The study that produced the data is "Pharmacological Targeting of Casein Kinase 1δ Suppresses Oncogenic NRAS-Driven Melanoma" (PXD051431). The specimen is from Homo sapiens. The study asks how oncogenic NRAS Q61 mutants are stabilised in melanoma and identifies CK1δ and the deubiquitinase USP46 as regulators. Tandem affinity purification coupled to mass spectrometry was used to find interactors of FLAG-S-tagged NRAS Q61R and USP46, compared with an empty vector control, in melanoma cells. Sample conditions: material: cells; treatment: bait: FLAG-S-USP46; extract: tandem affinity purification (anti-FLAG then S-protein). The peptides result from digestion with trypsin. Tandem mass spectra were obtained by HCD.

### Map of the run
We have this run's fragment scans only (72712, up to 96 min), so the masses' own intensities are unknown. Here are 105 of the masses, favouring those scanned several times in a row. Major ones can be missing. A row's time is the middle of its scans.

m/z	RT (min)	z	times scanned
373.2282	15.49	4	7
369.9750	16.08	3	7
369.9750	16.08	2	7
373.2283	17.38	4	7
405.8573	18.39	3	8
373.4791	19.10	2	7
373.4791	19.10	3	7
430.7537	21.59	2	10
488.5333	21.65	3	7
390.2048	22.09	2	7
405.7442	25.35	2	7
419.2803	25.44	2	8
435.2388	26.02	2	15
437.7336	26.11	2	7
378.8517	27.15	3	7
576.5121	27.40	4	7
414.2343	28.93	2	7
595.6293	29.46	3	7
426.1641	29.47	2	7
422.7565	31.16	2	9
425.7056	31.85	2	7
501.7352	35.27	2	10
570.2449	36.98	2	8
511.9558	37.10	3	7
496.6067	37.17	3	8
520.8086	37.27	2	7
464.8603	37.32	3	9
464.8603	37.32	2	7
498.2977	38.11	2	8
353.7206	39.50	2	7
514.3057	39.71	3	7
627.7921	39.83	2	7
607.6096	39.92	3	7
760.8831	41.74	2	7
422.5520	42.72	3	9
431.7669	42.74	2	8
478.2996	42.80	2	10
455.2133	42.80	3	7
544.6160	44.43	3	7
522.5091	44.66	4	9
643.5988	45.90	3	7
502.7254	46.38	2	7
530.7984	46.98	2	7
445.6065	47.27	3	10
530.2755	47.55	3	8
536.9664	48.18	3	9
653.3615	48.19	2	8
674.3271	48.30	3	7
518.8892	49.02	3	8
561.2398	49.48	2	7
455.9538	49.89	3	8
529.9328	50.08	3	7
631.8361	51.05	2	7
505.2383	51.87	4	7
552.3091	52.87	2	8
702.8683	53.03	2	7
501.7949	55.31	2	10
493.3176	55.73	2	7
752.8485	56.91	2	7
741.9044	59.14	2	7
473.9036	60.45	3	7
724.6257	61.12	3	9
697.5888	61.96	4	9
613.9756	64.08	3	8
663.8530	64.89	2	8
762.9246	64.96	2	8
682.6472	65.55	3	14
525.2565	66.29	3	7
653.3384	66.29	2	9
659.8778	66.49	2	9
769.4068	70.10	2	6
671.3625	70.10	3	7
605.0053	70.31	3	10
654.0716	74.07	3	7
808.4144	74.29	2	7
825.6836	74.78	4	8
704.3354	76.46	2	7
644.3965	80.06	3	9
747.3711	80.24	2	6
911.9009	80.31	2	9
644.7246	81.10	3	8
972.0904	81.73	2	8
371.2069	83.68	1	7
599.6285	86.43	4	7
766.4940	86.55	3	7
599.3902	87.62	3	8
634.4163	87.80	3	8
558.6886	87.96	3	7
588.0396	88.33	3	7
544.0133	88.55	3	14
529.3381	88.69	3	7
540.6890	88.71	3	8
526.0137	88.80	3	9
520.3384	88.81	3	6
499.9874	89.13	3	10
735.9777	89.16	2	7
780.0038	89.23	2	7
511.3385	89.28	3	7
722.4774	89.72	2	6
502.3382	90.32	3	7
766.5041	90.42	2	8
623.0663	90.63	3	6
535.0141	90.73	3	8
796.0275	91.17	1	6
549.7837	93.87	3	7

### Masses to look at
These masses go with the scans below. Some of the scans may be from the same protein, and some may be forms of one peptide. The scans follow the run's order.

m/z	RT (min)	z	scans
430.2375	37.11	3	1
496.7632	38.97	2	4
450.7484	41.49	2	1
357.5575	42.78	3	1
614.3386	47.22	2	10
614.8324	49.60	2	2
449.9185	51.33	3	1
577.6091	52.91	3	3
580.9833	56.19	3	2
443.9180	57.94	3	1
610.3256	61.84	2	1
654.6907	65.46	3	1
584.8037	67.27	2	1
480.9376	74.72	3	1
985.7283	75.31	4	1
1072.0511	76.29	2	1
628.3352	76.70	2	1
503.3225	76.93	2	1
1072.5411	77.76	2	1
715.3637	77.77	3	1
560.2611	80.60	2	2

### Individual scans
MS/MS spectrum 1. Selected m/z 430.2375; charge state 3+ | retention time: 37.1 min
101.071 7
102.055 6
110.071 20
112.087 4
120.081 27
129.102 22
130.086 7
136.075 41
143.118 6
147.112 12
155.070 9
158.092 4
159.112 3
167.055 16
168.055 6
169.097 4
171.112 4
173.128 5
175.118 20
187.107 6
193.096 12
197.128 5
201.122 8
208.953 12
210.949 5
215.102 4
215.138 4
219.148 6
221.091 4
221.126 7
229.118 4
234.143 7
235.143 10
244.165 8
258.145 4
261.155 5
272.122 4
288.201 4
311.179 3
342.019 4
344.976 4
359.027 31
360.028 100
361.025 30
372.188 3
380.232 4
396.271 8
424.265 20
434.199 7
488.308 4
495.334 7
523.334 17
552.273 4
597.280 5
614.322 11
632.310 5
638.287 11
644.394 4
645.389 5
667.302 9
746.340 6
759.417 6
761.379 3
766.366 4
Possible peptides:
1. RPGIVVDYQNK	99%
Protein: DBIRD complex subunit ZNF326 (ZNF326, Q5BKZ1)
Interpreted peaks:
147.11 y1 +K
261.16 y2 +N
552.27 y4 +YQ
667.30 y5 +D
766.37 y6 +V
311.18 b3 +RPG
424.27 b4 +I
523.33 b5 +V
129.10 y1-H2O
130.09 y1-NH3
372.19 y3-NH3
396.27 a4
101.07 imm Q
112.09 imm R-NH3
136.08 imm Y

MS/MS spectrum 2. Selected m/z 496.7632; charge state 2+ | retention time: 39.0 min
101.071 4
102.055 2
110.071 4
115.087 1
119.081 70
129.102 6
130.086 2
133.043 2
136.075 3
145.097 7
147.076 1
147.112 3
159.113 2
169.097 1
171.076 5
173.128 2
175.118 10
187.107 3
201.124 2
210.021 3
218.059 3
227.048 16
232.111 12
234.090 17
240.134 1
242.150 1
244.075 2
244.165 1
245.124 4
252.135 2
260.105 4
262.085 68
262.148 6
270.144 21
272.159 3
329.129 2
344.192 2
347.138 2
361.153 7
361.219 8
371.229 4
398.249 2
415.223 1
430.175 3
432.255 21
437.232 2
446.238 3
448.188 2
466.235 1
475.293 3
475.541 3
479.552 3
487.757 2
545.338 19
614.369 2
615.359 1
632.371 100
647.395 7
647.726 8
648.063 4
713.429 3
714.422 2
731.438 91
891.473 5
Possible peptides:
1. TC[Carbamidomethyl]VSLAVSR	99%
Protein: AP-2 complex subunit alpha-1 (AP2A1, O95782)
Interpreted peaks:
175.12 y1 +R
262.15 y2 +S
361.22 y3 +V
432.26 y4 +A
545.34 y5 +L
632.37 y6 +S
731.44 y7 +V
891.47 y8 +C[Carbamidomethyl]
446.24 y8²⁺
262.09 b2 +TC[Carbamidomethyl]
361.15 b3 +V
448.19 b4 +S
245.12 y2-NH3
344.19 y3-NH3
713.43 y7-H2O
437.23 y8-H2O²⁺
244.08 b2-H2O
430.18 b4-H2O
234.09 a2
487.76 parent-H2O²⁺
159.11 internal VS-CO
169.10 internal VS-H2O
173.13 internal SL-CO
187.11 internal VS
201.12 internal SL
232.11 internal C[Carbamidomethyl]V-CO
260.11 internal C[Carbamidomethyl]V
272.16 internal SLA
329.13 internal C[Carbamidomethyl]VS-H2O
347.14 internal C[Carbamidomethyl]VS
371.23 internal VSLA
133.04 imm C(cam)

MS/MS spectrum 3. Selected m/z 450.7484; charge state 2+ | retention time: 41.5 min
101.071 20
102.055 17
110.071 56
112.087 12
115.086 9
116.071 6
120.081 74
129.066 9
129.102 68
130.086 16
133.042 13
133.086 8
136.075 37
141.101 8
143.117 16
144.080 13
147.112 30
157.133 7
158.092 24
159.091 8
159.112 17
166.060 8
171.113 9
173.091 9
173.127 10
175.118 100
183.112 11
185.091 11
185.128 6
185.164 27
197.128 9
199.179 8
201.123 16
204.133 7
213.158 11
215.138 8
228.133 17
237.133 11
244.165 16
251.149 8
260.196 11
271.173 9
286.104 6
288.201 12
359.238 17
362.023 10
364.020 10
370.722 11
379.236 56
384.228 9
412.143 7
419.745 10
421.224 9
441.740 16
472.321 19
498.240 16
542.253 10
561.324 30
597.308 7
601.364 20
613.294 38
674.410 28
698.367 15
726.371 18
Possible peptides:
1. [Formyl]-DRELALR	80%
Protein: Unconventional myosin-VI (MYO6, Q9UM54), if the peptide is right
Interpreted peaks:
175.12 y1 +R
288.20 y2 +L
359.24 y3 +A
472.32 y4 +L
601.36 y5 +E
379.24 y6²⁺ +R
542.25 b4
613.29 b5 +A
726.37 b6 +L
158.09 y1-NH3
271.17 y2-NH3
370.72 y6-NH3²⁺
412.14 b3-NH3
441.74 parent-H2O²⁺
102.06 imm E
112.09 imm R-NH3

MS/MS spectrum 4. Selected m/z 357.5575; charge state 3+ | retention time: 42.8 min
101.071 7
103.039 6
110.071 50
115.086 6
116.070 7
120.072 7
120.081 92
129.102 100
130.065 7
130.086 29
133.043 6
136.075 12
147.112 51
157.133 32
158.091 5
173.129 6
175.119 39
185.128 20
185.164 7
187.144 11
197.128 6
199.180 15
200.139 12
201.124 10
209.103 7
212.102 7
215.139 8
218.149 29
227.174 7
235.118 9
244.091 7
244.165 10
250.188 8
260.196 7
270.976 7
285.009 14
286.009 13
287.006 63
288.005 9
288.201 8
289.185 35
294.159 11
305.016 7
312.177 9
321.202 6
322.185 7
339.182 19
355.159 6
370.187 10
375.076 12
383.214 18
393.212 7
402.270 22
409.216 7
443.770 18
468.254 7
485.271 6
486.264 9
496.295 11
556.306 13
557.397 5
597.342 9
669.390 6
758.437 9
Possible peptides:
1. ALKDQLLAAK	99%
Protein: Spectrin alpha chain, non-erythrocytic 1 (SPTAN1, Q13813)
Interpreted peaks:
147.11 y1 +K
218.15 y2 +A
289.19 y3 +A
402.27 y4 +L
758.44 y7 +DQL
443.77 y8²⁺ +K
185.13 b2 +AL
556.31 b5 +KDQ
669.39 b6 +L
129.10 y1-H2O
130.09 y1-NH3
200.14 y2-H2O
201.12 y2-NH3
157.13 a2
485.27 internal LKDQ
101.07 imm Q

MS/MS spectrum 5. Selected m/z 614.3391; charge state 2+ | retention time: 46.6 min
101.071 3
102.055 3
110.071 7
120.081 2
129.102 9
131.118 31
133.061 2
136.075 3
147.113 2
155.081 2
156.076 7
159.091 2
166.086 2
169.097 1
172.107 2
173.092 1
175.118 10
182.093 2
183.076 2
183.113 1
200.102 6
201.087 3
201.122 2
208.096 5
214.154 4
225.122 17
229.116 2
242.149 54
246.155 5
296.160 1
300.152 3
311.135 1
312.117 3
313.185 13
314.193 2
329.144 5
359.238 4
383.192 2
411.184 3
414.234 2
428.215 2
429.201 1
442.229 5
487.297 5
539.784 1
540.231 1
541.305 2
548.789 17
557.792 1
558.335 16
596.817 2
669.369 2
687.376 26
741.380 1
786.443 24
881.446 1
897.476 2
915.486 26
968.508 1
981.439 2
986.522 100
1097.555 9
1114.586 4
Possible peptides:
1. IQAEVEAQLAR	99%
Protein: Unconventional myosin-VI (MYO6, Q9UM54)
Interpreted peaks:
175.12 y1 +R
246.16 y2 +A
359.24 y3 +L
487.30 y4 +Q
558.34 y5 +A
687.38 y6 +E
786.44 y7 +V
915.49 y8 +E
986.52 y9 +A
1114.59 y10 +Q
557.79 y10²⁺
242.15 b2 +IQ
313.19 b3 +A
442.23 b4 +E
741.38 b7 +VEA
669.37 y6-H2O
897.48 y8-H2O
968.51 y9-H2O
1097.56 y10-NH3
548.79 y10-H2O²⁺
225.12 b2-NH3
296.16 b3-NH3
214.15 a2
414.23 a4
172.11 internal QA-CO
173.09 internal AE-CO
183.08 internal AE-H2O
200.10 internal QA
201.09 internal AE
201.12 internal EV-CO
229.12 internal EV
300.15 internal AEV
311.14 internal QAE-H2O
329.14 internal QAE
428.22 internal QAEV
101.07 imm Q
102.06 imm E

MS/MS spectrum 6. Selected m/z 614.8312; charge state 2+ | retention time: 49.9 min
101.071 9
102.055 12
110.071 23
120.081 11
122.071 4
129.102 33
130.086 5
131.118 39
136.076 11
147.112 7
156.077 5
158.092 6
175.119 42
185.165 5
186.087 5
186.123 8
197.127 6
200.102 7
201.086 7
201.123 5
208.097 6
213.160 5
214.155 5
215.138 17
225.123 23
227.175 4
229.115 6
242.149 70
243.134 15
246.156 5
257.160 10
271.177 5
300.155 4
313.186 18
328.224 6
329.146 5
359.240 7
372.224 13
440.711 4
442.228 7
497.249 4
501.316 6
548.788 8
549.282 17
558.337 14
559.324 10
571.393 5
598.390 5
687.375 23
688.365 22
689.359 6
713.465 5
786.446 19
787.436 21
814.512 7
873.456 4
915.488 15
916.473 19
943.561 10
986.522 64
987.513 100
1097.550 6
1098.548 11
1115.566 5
Relative to scan 5, this peptide measures about 0.98 Da heavier. Shared peaks include scan 5's b2, b3, b4, y1, y2 and y3. Shifted by that mass: that scan's y5 to 559.32, y6 to 688.37, y7 to 787.44, y8 to 916.47, y9 to 987.51.
Possible peptides:
1. IQAEVEAQ[Deamidated]LAR	75%
Protein: Unconventional myosin-VI (MYO6, Q9UM54), if the peptide is right
Interpreted peaks:
175.12 y1 +R
246.16 y2 +A
359.24 y3 +L
559.32 y5 +AQ[Deamidated]
688.37 y6 +E
787.44 y7 +V
916.47 y8 +E
987.51 y9 +A
1115.57 y10 +Q
242.15 b2 +IQ
313.19 b3 +A
442.23 b4 +E
158.09 y1-NH3
1097.55 y10-H2O
1098.55 y10-NH3
549.28 y10-H2O²⁺
225.12 b2-NH3
214.16 a2
200.10 internal QA
201.09 internal AE
215.14 internal Q[Deamidated]L-CO
243.13 internal Q[Deamidated]L
300.16 internal AEV
329.15 internal QAE
101.07 imm Q
102.06 imm E

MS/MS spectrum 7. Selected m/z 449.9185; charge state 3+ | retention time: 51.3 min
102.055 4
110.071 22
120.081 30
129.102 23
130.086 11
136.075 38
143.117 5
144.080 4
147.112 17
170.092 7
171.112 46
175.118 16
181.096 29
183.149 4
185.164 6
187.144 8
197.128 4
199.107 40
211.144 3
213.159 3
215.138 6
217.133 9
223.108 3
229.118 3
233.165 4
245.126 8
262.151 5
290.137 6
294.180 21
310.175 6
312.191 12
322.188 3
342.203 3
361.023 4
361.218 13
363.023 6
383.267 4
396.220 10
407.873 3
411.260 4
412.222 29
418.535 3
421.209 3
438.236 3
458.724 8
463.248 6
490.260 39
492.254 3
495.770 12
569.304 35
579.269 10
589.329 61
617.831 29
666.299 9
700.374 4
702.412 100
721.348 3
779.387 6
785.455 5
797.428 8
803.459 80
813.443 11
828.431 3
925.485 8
Possible peptides:
1. IPFIRPADQYK	99%
Protein: Unconventional myosin-VI (MYO6, Q9UM54)
Interpreted peaks:
147.11 y1 +K
310.18 y2 +Y
438.24 y3 +Q
721.35 y6 +PAD
495.77 y8²⁺ +IR
569.30 y9²⁺ +F
617.83 y10²⁺ +P
412.22 y10³⁺
211.14 b2 +IP
129.10 y1-H2O
130.09 y1-NH3
421.21 y3-NH3
183.15 a2
120.08 imm F
136.08 imm Y

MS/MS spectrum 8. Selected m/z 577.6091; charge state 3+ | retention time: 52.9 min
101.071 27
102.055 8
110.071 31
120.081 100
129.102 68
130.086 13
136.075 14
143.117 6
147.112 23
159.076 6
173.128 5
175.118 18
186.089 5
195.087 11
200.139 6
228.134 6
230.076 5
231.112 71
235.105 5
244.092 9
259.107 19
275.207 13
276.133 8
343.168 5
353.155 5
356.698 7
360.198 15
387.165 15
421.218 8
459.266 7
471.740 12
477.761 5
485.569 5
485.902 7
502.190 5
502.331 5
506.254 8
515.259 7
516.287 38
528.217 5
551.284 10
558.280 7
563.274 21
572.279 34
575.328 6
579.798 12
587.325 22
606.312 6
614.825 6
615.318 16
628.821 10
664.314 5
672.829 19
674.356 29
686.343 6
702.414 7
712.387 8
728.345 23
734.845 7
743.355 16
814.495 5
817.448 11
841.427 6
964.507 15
Possible peptides:
1. [Gln->pyro-Glu]-QFQDAGHFDAENIKK	99%
Protein: Spectrin alpha chain, non-erythrocytic 1 (SPTAN1, Q13813)
Interpreted peaks:
147.11 y1 +K
275.21 y2 +K
502.33 y4 +NI
702.41 y6 +AE
964.51 y8 +FD
551.28 y9²⁺ +H
579.80 y10²⁺ +G
615.32 y11²⁺ +A
672.83 y12²⁺ +D
259.11 b2 +[Gln->pyro-Glu]-QF
387.17 b3 +Q
502.19 b4 +D
129.10 y1-H2O
130.09 y1-NH3
606.31 y11-H2O²⁺
664.31 y12-NH3²⁺
728.35 y13-NH3²⁺
231.11 a2
195.09 internal GH
200.14 internal NI-CO
228.13 internal NI
244.09 internal QD
276.13 internal FQ
101.07 imm Q
102.06 imm E
110.07 imm H
120.08 imm F

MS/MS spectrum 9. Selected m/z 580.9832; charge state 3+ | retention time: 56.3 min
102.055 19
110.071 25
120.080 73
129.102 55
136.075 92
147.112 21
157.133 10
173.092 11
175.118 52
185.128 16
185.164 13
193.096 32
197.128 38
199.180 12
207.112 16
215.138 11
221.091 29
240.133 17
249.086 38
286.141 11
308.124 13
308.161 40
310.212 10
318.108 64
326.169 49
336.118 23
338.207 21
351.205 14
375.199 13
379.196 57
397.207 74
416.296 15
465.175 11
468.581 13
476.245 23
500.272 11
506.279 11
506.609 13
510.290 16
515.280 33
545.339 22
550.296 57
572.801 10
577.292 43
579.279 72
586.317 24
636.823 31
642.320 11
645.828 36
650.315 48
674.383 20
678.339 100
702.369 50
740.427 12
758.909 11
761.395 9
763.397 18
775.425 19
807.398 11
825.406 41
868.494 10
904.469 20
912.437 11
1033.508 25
Possible peptides:
1. [Gln->pyro-Glu]-QIILEKEETEELKR	99%
Protein: X-ray repair cross-complementing protein 6 (XRCC6, P12956)
Interpreted peaks:
175.12 y1 +R
416.30 y3 +LK
545.34 y4 +E
674.38 y5 +E
775.43 y6 +T
904.47 y7 +E
1033.51 y8 +E
645.83 y10²⁺ +EK
702.37 y11²⁺ +L
468.58 y11³⁺
758.91 y12²⁺ +I
506.28 y12³⁺
338.21 b3 +[Gln->pyro-Glu]-QII
572.80 y9-NH3²⁺
636.82 y10-H2O²⁺
207.11 b2-H2O
197.13 a2
310.21 a3
500.27 internal LEKE
102.06 imm E
506.61 y12³⁺ M+1

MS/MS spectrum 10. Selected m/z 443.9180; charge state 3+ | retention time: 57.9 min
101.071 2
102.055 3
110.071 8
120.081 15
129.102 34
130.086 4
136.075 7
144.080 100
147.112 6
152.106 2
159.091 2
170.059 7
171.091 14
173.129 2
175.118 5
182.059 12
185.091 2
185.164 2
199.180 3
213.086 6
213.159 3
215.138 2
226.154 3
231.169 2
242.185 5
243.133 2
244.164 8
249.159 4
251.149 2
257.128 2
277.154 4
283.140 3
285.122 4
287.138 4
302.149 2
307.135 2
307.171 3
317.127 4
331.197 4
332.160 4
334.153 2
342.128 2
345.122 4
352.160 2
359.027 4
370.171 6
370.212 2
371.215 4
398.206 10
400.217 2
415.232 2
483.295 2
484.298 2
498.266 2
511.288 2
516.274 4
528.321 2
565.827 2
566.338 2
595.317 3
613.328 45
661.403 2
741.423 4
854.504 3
Possible peptides: unassigned

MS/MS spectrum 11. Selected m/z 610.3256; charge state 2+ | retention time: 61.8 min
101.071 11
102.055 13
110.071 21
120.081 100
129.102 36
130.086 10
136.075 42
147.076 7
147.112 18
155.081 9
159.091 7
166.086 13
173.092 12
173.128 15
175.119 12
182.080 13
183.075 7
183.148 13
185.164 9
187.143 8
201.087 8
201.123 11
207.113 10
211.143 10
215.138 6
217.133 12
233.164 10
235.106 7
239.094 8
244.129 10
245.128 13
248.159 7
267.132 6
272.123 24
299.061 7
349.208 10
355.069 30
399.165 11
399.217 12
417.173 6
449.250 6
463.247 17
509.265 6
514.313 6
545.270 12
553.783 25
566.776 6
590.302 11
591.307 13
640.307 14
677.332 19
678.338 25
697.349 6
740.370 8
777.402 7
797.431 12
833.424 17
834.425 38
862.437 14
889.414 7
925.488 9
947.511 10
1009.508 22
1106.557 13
Possible peptides:
1. IPFIRPADQY	40%
Protein: Unconventional myosin-VI (MYO6, Q9UM54), if the peptide is right
Interpreted peaks:
182.08 y1 +Y
862.44 y7
1009.51 y8 +F
1106.56 y9 +P
553.78 y9²⁺
211.14 b2 +IP
545.27 y9-NH3²⁺
183.15 a2
514.31 internal PFIR
101.07 imm Q
120.08 imm F
136.08 imm Y

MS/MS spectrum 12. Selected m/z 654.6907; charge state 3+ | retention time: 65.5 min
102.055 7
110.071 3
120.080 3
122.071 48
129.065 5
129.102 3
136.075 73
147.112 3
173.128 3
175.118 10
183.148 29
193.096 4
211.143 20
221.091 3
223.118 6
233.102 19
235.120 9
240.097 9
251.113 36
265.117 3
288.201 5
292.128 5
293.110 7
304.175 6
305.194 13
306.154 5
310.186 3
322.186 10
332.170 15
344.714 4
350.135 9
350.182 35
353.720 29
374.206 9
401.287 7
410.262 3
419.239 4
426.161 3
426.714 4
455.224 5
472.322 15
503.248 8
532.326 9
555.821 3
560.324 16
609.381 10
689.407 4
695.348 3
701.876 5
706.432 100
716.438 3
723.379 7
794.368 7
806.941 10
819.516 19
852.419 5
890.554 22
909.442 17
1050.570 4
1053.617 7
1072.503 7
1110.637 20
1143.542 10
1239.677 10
Possible peptides: not identified

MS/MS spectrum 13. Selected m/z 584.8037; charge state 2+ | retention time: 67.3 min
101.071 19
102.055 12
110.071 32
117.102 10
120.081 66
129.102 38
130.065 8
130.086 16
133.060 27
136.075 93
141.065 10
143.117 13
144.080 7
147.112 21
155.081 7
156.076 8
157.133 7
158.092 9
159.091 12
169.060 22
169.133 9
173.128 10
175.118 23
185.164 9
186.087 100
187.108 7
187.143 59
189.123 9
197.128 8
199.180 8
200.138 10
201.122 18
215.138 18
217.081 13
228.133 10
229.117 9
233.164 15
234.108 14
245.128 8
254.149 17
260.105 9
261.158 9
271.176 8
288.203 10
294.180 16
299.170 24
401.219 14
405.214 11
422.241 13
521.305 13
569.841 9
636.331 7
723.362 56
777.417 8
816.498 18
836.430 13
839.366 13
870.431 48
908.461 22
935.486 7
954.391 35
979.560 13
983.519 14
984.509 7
Possible peptides:
1. ANLFSDVQFK	99%
Protein: X-ray repair cross-complementing protein 6 (XRCC6, P12956)
Interpreted peaks:
147.11 y1 +K
294.18 y2 +F
422.24 y3 +Q
521.31 y4 +V
636.33 y5 +D
723.36 y6 +S
870.43 y7 +F
983.52 y8 +L
186.09 b2 +AN
299.17 b3 +L
129.10 y1-H2O
130.09 y1-NH3
405.21 y3-NH3
169.06 b2-NH3
158.09 a2
271.18 a3
101.07 imm Q
120.08 imm F

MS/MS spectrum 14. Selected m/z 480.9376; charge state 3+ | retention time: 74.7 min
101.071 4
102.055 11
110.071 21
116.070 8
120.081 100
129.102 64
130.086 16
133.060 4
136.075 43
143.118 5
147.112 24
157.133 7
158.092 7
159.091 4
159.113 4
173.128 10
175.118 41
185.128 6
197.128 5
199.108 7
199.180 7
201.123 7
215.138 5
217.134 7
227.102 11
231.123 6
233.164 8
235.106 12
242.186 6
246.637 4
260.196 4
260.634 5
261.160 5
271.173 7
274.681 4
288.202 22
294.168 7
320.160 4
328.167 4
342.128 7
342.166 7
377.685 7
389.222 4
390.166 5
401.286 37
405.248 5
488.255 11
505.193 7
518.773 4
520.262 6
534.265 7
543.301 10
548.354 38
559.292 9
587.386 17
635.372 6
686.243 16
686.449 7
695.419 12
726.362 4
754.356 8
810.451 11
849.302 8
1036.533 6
Possible peptides:
1. IKYPEN[Deamidated]FFLLR	95%
Protein: Serine/threonine-protein phosphatase PP1-gamma catalytic subunit (PPP1CC, P36873) (or a close relative)
Interpreted peaks:
175.12 y1 +R
288.20 y2 +L
401.29 y3 +L
548.35 y4 +F
274.68 y4²⁺
695.42 y5 +F
810.45 y6 +N[Deamidated]
1036.53 y8 +PE
518.77 y8²⁺
242.19 b2 +IK
405.25 b3 +Y
158.09 y1-NH3
271.17 y2-NH3
199.11 internal PE-CO
227.10 internal PE
233.16 internal FL-CO
261.16 internal FL
342.13 internal PEN[Deamidated]
390.17 internal YPE
505.19 internal YPEN[Deamidated]
102.06 imm E
120.08 imm F
136.08 imm Y

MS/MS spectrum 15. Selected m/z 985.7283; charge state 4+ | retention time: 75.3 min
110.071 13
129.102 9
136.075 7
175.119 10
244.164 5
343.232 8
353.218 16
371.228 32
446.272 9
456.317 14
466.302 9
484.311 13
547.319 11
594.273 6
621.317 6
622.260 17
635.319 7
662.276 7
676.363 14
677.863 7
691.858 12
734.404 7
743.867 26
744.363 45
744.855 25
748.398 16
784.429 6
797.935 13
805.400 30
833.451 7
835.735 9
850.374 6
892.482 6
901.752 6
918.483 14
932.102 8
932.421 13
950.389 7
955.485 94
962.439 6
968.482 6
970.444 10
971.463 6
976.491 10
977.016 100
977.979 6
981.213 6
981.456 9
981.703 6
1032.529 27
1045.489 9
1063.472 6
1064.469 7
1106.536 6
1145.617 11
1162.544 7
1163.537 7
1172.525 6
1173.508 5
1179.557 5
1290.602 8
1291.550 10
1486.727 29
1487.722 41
Possible peptides:
1. QMELHPDKPPILLVAGKDDM[Oxidation]EMC[Carbamidomethyl]ELNLEETGLTR picked at isotope +1	55%
2. Q[Deamidated]MELHPDKPPILLVAGKDDMEM[Oxidation]C[Carbamidomethyl]ELNLEETGLTR	15%
3. Q[Deamidated]MELHPDKPPILLVAGKDDM[Oxidation]EMC[Carbamidomethyl]ELNLEETGLTR	15%
Protein: Unconventional myosin-VI (MYO6, Q9UM54)
Interpreted peaks (best match):
175.12 y1 +R
446.27 y4 +GLT
547.32 y5 +T
676.36 y6 +E
805.40 y7 +E
918.48 y8 +L
1032.53 y9 +N
1145.62 y10 +L
835.74 b22³⁺
932.10 b24³⁺ +C[Carbamidomethyl]E
1045.49 b27³⁺ +LNL
622.26 b5-NH3
962.44 b8-NH3
635.32 b11-NH3²⁺
691.86 b12-NH3²⁺
748.40 b13-NH3²⁺
797.94 b14-NH3²⁺
833.45 b15-NH3²⁺
981.21 parent-NH3⁴⁺
110.07 imm H
981.46 parent-NH3⁴⁺ M+1
981.70 parent-NH3⁴⁺ M+2

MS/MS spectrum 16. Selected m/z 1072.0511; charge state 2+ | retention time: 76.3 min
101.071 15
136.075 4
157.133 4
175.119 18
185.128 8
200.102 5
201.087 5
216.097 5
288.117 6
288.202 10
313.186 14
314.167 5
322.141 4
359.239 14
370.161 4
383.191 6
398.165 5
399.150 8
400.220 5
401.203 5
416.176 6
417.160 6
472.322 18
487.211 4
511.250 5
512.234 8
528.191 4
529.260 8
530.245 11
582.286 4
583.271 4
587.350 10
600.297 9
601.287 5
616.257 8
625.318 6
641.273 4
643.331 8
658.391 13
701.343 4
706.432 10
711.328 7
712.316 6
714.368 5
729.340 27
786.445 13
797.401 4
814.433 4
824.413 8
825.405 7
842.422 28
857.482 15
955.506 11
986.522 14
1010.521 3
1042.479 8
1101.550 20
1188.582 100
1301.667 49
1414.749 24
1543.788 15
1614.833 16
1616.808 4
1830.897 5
Possible peptides:
1. IAQSEAELISDEAQADLALR	99%
Protein: Unconventional myosin-VI (MYO6, Q9UM54)
Interpreted peaks:
175.12 y1 +R
288.20 y2 +L
359.24 y3 +A
472.32 y4 +L
587.35 y5 +D
658.39 y6 +A
786.45 y7 +Q
857.48 y8 +A
986.52 y9 +E
1101.55 y10 +D
1188.58 y11 +S
1301.67 y12 +I
1414.75 y13 +L
1543.79 y14 +E
1614.83 y15 +A
1830.90 y17 +SE
185.13 b2 +IA
313.19 b3 +Q
400.22 b4 +S
529.26 b5 +E
600.30 b6 +A
729.34 b7 +E
842.42 b8 +L
955.51 b9 +I
383.19 b4-NH3
511.25 b5-H2O
512.23 b5-NH3
582.29 b6-H2O
583.27 b6-NH3
711.33 b7-H2O
712.32 b7-NH3
824.41 b8-H2O
157.13 a2
701.34 a7
814.43 a8
200.10 internal AQ
201.09 internal EA
216.10 internal QS
288.12 internal SEA
416.18 internal AQSE
417.16 internal SEAE
101.07 imm Q

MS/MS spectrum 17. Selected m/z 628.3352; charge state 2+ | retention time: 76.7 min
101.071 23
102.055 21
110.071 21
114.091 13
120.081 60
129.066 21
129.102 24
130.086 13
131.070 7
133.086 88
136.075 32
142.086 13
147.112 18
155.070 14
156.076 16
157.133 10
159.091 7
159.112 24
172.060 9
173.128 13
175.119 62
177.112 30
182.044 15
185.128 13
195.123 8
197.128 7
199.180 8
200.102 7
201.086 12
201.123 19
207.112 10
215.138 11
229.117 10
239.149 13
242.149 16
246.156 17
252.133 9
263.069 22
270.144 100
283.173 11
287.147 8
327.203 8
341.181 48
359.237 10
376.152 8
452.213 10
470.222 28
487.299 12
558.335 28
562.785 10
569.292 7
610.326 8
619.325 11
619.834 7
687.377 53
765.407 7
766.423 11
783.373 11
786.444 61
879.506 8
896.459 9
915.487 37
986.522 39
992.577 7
Against scan 5, the neutral mass is about 27.99 Da heavier. The peaks in common include scan 5's y2, y3, y4, y5, y6, y7, y8 and y9. Shifted by that mass: scan 5's b2 to 270.14, b3 to 341.18, b4 to 470.22.
Possible peptides:
1. [Formyl]-IQAEVEAQLAR	90%
Protein: Unconventional myosin-VI (MYO6, Q9UM54)
Interpreted peaks:
175.12 y1 +R
246.16 y2 +A
359.24 y3 +L
487.30 y4 +Q
558.34 y5 +A
687.38 y6 +E
786.44 y7 +V
915.49 y8 +E
986.52 y9 +A
142.09 b1 +[Formyl]-I
270.14 b2 +Q
341.18 b3 +A
470.22 b4 +E
569.29 b5 +V
252.13 b2-H2O
452.21 b4-H2O
114.09 a1
242.15 a2
619.33 parent-H2O²⁺
157.13 internal LA-CO
185.13 internal LA
200.10 internal QA
201.09 internal AE
201.12 internal EV-CO
229.12 internal EV
101.07 imm Q
102.06 imm E

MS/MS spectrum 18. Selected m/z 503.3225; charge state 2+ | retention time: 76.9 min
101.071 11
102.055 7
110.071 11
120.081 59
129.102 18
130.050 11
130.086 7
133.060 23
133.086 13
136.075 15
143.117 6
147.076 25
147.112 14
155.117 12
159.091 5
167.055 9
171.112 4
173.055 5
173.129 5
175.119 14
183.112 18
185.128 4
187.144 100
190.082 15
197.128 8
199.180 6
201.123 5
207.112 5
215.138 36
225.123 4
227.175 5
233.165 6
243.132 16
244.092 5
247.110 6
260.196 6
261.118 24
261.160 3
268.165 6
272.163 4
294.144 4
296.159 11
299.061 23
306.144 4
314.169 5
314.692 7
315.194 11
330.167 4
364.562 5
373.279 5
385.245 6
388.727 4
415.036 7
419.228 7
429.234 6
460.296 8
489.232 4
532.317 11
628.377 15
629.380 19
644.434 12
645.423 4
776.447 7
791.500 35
Possible peptides:
1. TLFSALLIK	99%
Protein: X-ray repair cross-complementing protein 6 (XRCC6, P12956)
Interpreted peaks:
147.11 y1 +K
260.20 y2 +I
373.28 y3 +L
644.43 y6 +SAL
791.50 y7 +F
215.14 b2 +TL
129.10 y1-H2O
130.09 y1-NH3
197.13 b2-H2O
187.14 a2
306.14 internal FSA
385.25 internal SALL
419.23 internal LFSA
120.08 imm F

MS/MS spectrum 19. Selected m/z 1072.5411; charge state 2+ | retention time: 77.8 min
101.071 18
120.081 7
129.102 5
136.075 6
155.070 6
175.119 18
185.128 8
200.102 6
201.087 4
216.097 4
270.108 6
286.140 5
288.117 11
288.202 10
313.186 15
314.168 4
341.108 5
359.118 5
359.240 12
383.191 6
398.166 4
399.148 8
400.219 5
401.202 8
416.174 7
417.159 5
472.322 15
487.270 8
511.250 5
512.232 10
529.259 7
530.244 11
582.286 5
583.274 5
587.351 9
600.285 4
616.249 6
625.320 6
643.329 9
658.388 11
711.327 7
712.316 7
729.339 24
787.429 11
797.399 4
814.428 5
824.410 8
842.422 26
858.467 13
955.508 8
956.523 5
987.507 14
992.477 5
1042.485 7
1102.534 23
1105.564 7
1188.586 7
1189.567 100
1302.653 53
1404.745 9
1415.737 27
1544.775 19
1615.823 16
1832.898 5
Compared with scan 16, this peptide measures about 0.98 Da heavier. Shared peaks include that scan's b8, b9, y1, y2, y3, y4, y5 and y6. Shifted by that mass: scan 16's y7 to 787.43, y8 to 858.47, y9 to 987.51, y10 to 1102.53, y11 to 1189.57.
Possible peptides:
1. IAQSEAELISDEAQ[Deamidated]ADLALR	99%
Protein: Unconventional myosin-VI (MYO6, Q9UM54)
Interpreted peaks:
175.12 y1 +R
288.20 y2 +L
359.24 y3 +A
472.32 y4 +L
587.35 y5 +D
658.39 y6 +A
787.43 y7 +Q[Deamidated]
858.47 y8 +A
987.51 y9 +E
1102.53 y10 +D
1189.57 y11 +S
1302.65 y12 +I
1415.74 y13 +L
1544.78 y14 +E
1615.82 y15 +A
185.13 b2 +IA
313.19 b3 +Q
400.22 b4 +S
529.26 b5 +E
729.34 b7 +AE
842.42 b8 +L
955.51 b9 +I
383.19 b4-NH3
511.25 b5-H2O
512.23 b5-NH3
582.29 b6-H2O
583.27 b6-NH3
711.33 b7-H2O
712.32 b7-NH3
824.41 b8-H2O
814.43 a8
200.10 internal AQ
201.09 internal EA
216.10 internal QS
270.11 internal SEA-H2O
288.12 internal SEA
314.17 internal AEL
416.17 internal AQSE
417.16 internal SEAE
101.07 imm Q

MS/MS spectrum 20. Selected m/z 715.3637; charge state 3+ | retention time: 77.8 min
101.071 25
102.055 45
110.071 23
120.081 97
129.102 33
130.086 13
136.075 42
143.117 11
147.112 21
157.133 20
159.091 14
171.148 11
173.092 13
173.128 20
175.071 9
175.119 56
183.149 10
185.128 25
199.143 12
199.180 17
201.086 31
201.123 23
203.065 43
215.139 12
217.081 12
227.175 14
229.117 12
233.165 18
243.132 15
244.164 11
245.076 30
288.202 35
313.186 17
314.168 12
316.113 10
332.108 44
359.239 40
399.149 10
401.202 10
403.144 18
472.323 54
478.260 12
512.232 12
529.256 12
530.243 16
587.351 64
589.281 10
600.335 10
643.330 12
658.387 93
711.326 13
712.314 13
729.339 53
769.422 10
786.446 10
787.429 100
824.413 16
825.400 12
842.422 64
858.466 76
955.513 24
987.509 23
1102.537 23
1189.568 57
Same neutral mass as scan 19, in a different charge state and at about the same time. The peaks in common include scan 19's y4, y5, y6, y7, y8, y9, y10 and y11.
Possible peptides:
1. IAQSEAELISDEAQ[Deamidated]ADLALR	99%
Protein: Unconventional myosin-VI (MYO6, Q9UM54)
Interpreted peaks:
175.12 y1 +R
288.20 y2 +L
359.24 y3 +A
472.32 y4 +L
587.35 y5 +D
658.39 y6 +A
787.43 y7 +Q[Deamidated]
858.47 y8 +A
987.51 y9 +E
1102.54 y10 +D
1189.57 y11 +S
185.13 b2 +IA
313.19 b3 +Q
529.26 b5 +SE
729.34 b7 +AE
842.42 b8 +L
955.51 b9 +I
769.42 y7-H2O
512.23 b5-NH3
711.33 b7-H2O
712.31 b7-NH3
824.41 b8-H2O
825.40 b8-NH3
157.13 a2
173.09 internal EA-CO
173.13 internal IS-CO
175.07 internal SD-CO
199.18 internal LI-CO
201.09 internal EA
201.12 internal IS
203.07 internal SD
215.14 internal EL-CO
217.08 internal SE
227.18 internal LI
229.12 internal DL
243.13 internal EL
245.08 internal DE
314.17 internal AEL
316.11 internal DEA
332.11 internal SDE
403.14 internal SDEA
101.07 imm Q
102.06 imm E

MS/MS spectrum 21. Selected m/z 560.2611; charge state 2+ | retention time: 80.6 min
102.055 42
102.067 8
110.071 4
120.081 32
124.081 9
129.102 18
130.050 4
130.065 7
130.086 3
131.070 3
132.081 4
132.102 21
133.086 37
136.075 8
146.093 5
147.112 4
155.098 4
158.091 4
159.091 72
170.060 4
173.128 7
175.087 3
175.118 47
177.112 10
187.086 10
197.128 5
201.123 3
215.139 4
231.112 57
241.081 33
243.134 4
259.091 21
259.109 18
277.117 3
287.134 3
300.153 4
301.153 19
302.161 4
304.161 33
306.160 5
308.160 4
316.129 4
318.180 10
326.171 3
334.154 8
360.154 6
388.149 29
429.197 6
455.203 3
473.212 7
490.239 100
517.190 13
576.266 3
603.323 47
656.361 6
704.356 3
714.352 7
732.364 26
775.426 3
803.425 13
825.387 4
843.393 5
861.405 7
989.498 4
Possible peptides:
1. [Gln->pyro-Glu]-QFEEIWER	99%
Protein: Unconventional myosin-VI (MYO6, Q9UM54)
Interpreted peaks:
175.12 y1 +R
304.16 y2 +E
490.24 y3 +W
603.32 y4 +I
732.36 y5 +E
861.41 y6 +E
259.11 b2 +[Gln->pyro-Glu]-QF
388.15 b3 +E
517.19 b4 +E
158.09 y1-NH3
287.13 y2-NH3
473.21 y3-NH3
714.35 y5-H2O
843.39 y6-H2O
231.11 a2
360.15 a3
215.14 internal EI-CO
241.08 internal EE-H2O
243.13 internal EI
259.09 internal EE
277.12 internal FE
316.13 internal WE
102.06 imm E
120.08 imm F
159.09 imm W

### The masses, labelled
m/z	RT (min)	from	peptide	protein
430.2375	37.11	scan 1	RPGIVVDYQNK	ZNF326
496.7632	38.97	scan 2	TC[Carbamidomethyl]VSLAVSR	AP2A1
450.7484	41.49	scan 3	[Formyl]-DRELALR (uncertain)	MYO6, if the peptide is right
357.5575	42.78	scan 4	ALKDQLLAAK	SPTAN1
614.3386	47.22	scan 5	IQAEVEAQLAR	MYO6
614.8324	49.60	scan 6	IQAEVEAQ[Deamidated]LAR (uncertain)	MYO6, if the peptide is right
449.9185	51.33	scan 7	IPFIRPADQYK	MYO6
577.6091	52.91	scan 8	[Gln->pyro-Glu]-QFQDAGHFDAENIKK	SPTAN1
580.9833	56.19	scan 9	[Gln->pyro-Glu]-QIILEKEETEELKR	XRCC6
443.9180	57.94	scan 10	unassigned	-
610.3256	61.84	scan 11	IPFIRPADQY (only a guess)	MYO6, if the peptide is right
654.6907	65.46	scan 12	unassigned	-
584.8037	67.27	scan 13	ANLFSDVQFK	XRCC6
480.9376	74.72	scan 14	IKYPEN[Deamidated]FFLLR	PPP1CC (or a close relative)
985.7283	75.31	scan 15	QMELHPDKPPILLVAGKDDM[Oxidation]EMC[Carbamidomethyl]ELNLEETGLTR picked at isotope +1 (modification uncertain)	MYO6
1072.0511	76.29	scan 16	IAQSEAELISDEAQADLALR	MYO6
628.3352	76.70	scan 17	[Formyl]-IQAEVEAQLAR	MYO6
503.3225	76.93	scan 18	TLFSALLIK	XRCC6
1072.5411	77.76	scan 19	IAQSEAELISDEAQ[Deamidated]ADLALR	MYO6
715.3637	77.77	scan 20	IAQSEAELISDEAQ[Deamidated]ADLALR	MYO6
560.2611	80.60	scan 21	[Gln->pyro-Glu]-QFEEIWER	MYO6

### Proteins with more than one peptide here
- Scans 4 and 8: 2 peptides of Spectrin alpha chain, non-erythrocytic 1 (SPTAN1, Q13813). These scans cover residues 743-757 and 2038-2047 of its 2472 residues.
- Scans 5, 7, 15, 16, 17, 19, 20 and 21: 5 peptides of Unconventional myosin-VI (MYO6, Q9UM54). These scans cover residues 981-991, 1016-1035, 1182-1192, 1214-1247 and 1257-1264 of its 1294 residues. Scans 3, 6 and 11 may belong here too.
- Scans 9, 13 and 18: 3 peptides of X-ray repair cross-complementing protein 6 (XRCC6, P12956). These scans cover residues 151-160, 326-339 and 380-388 of its 609 residues.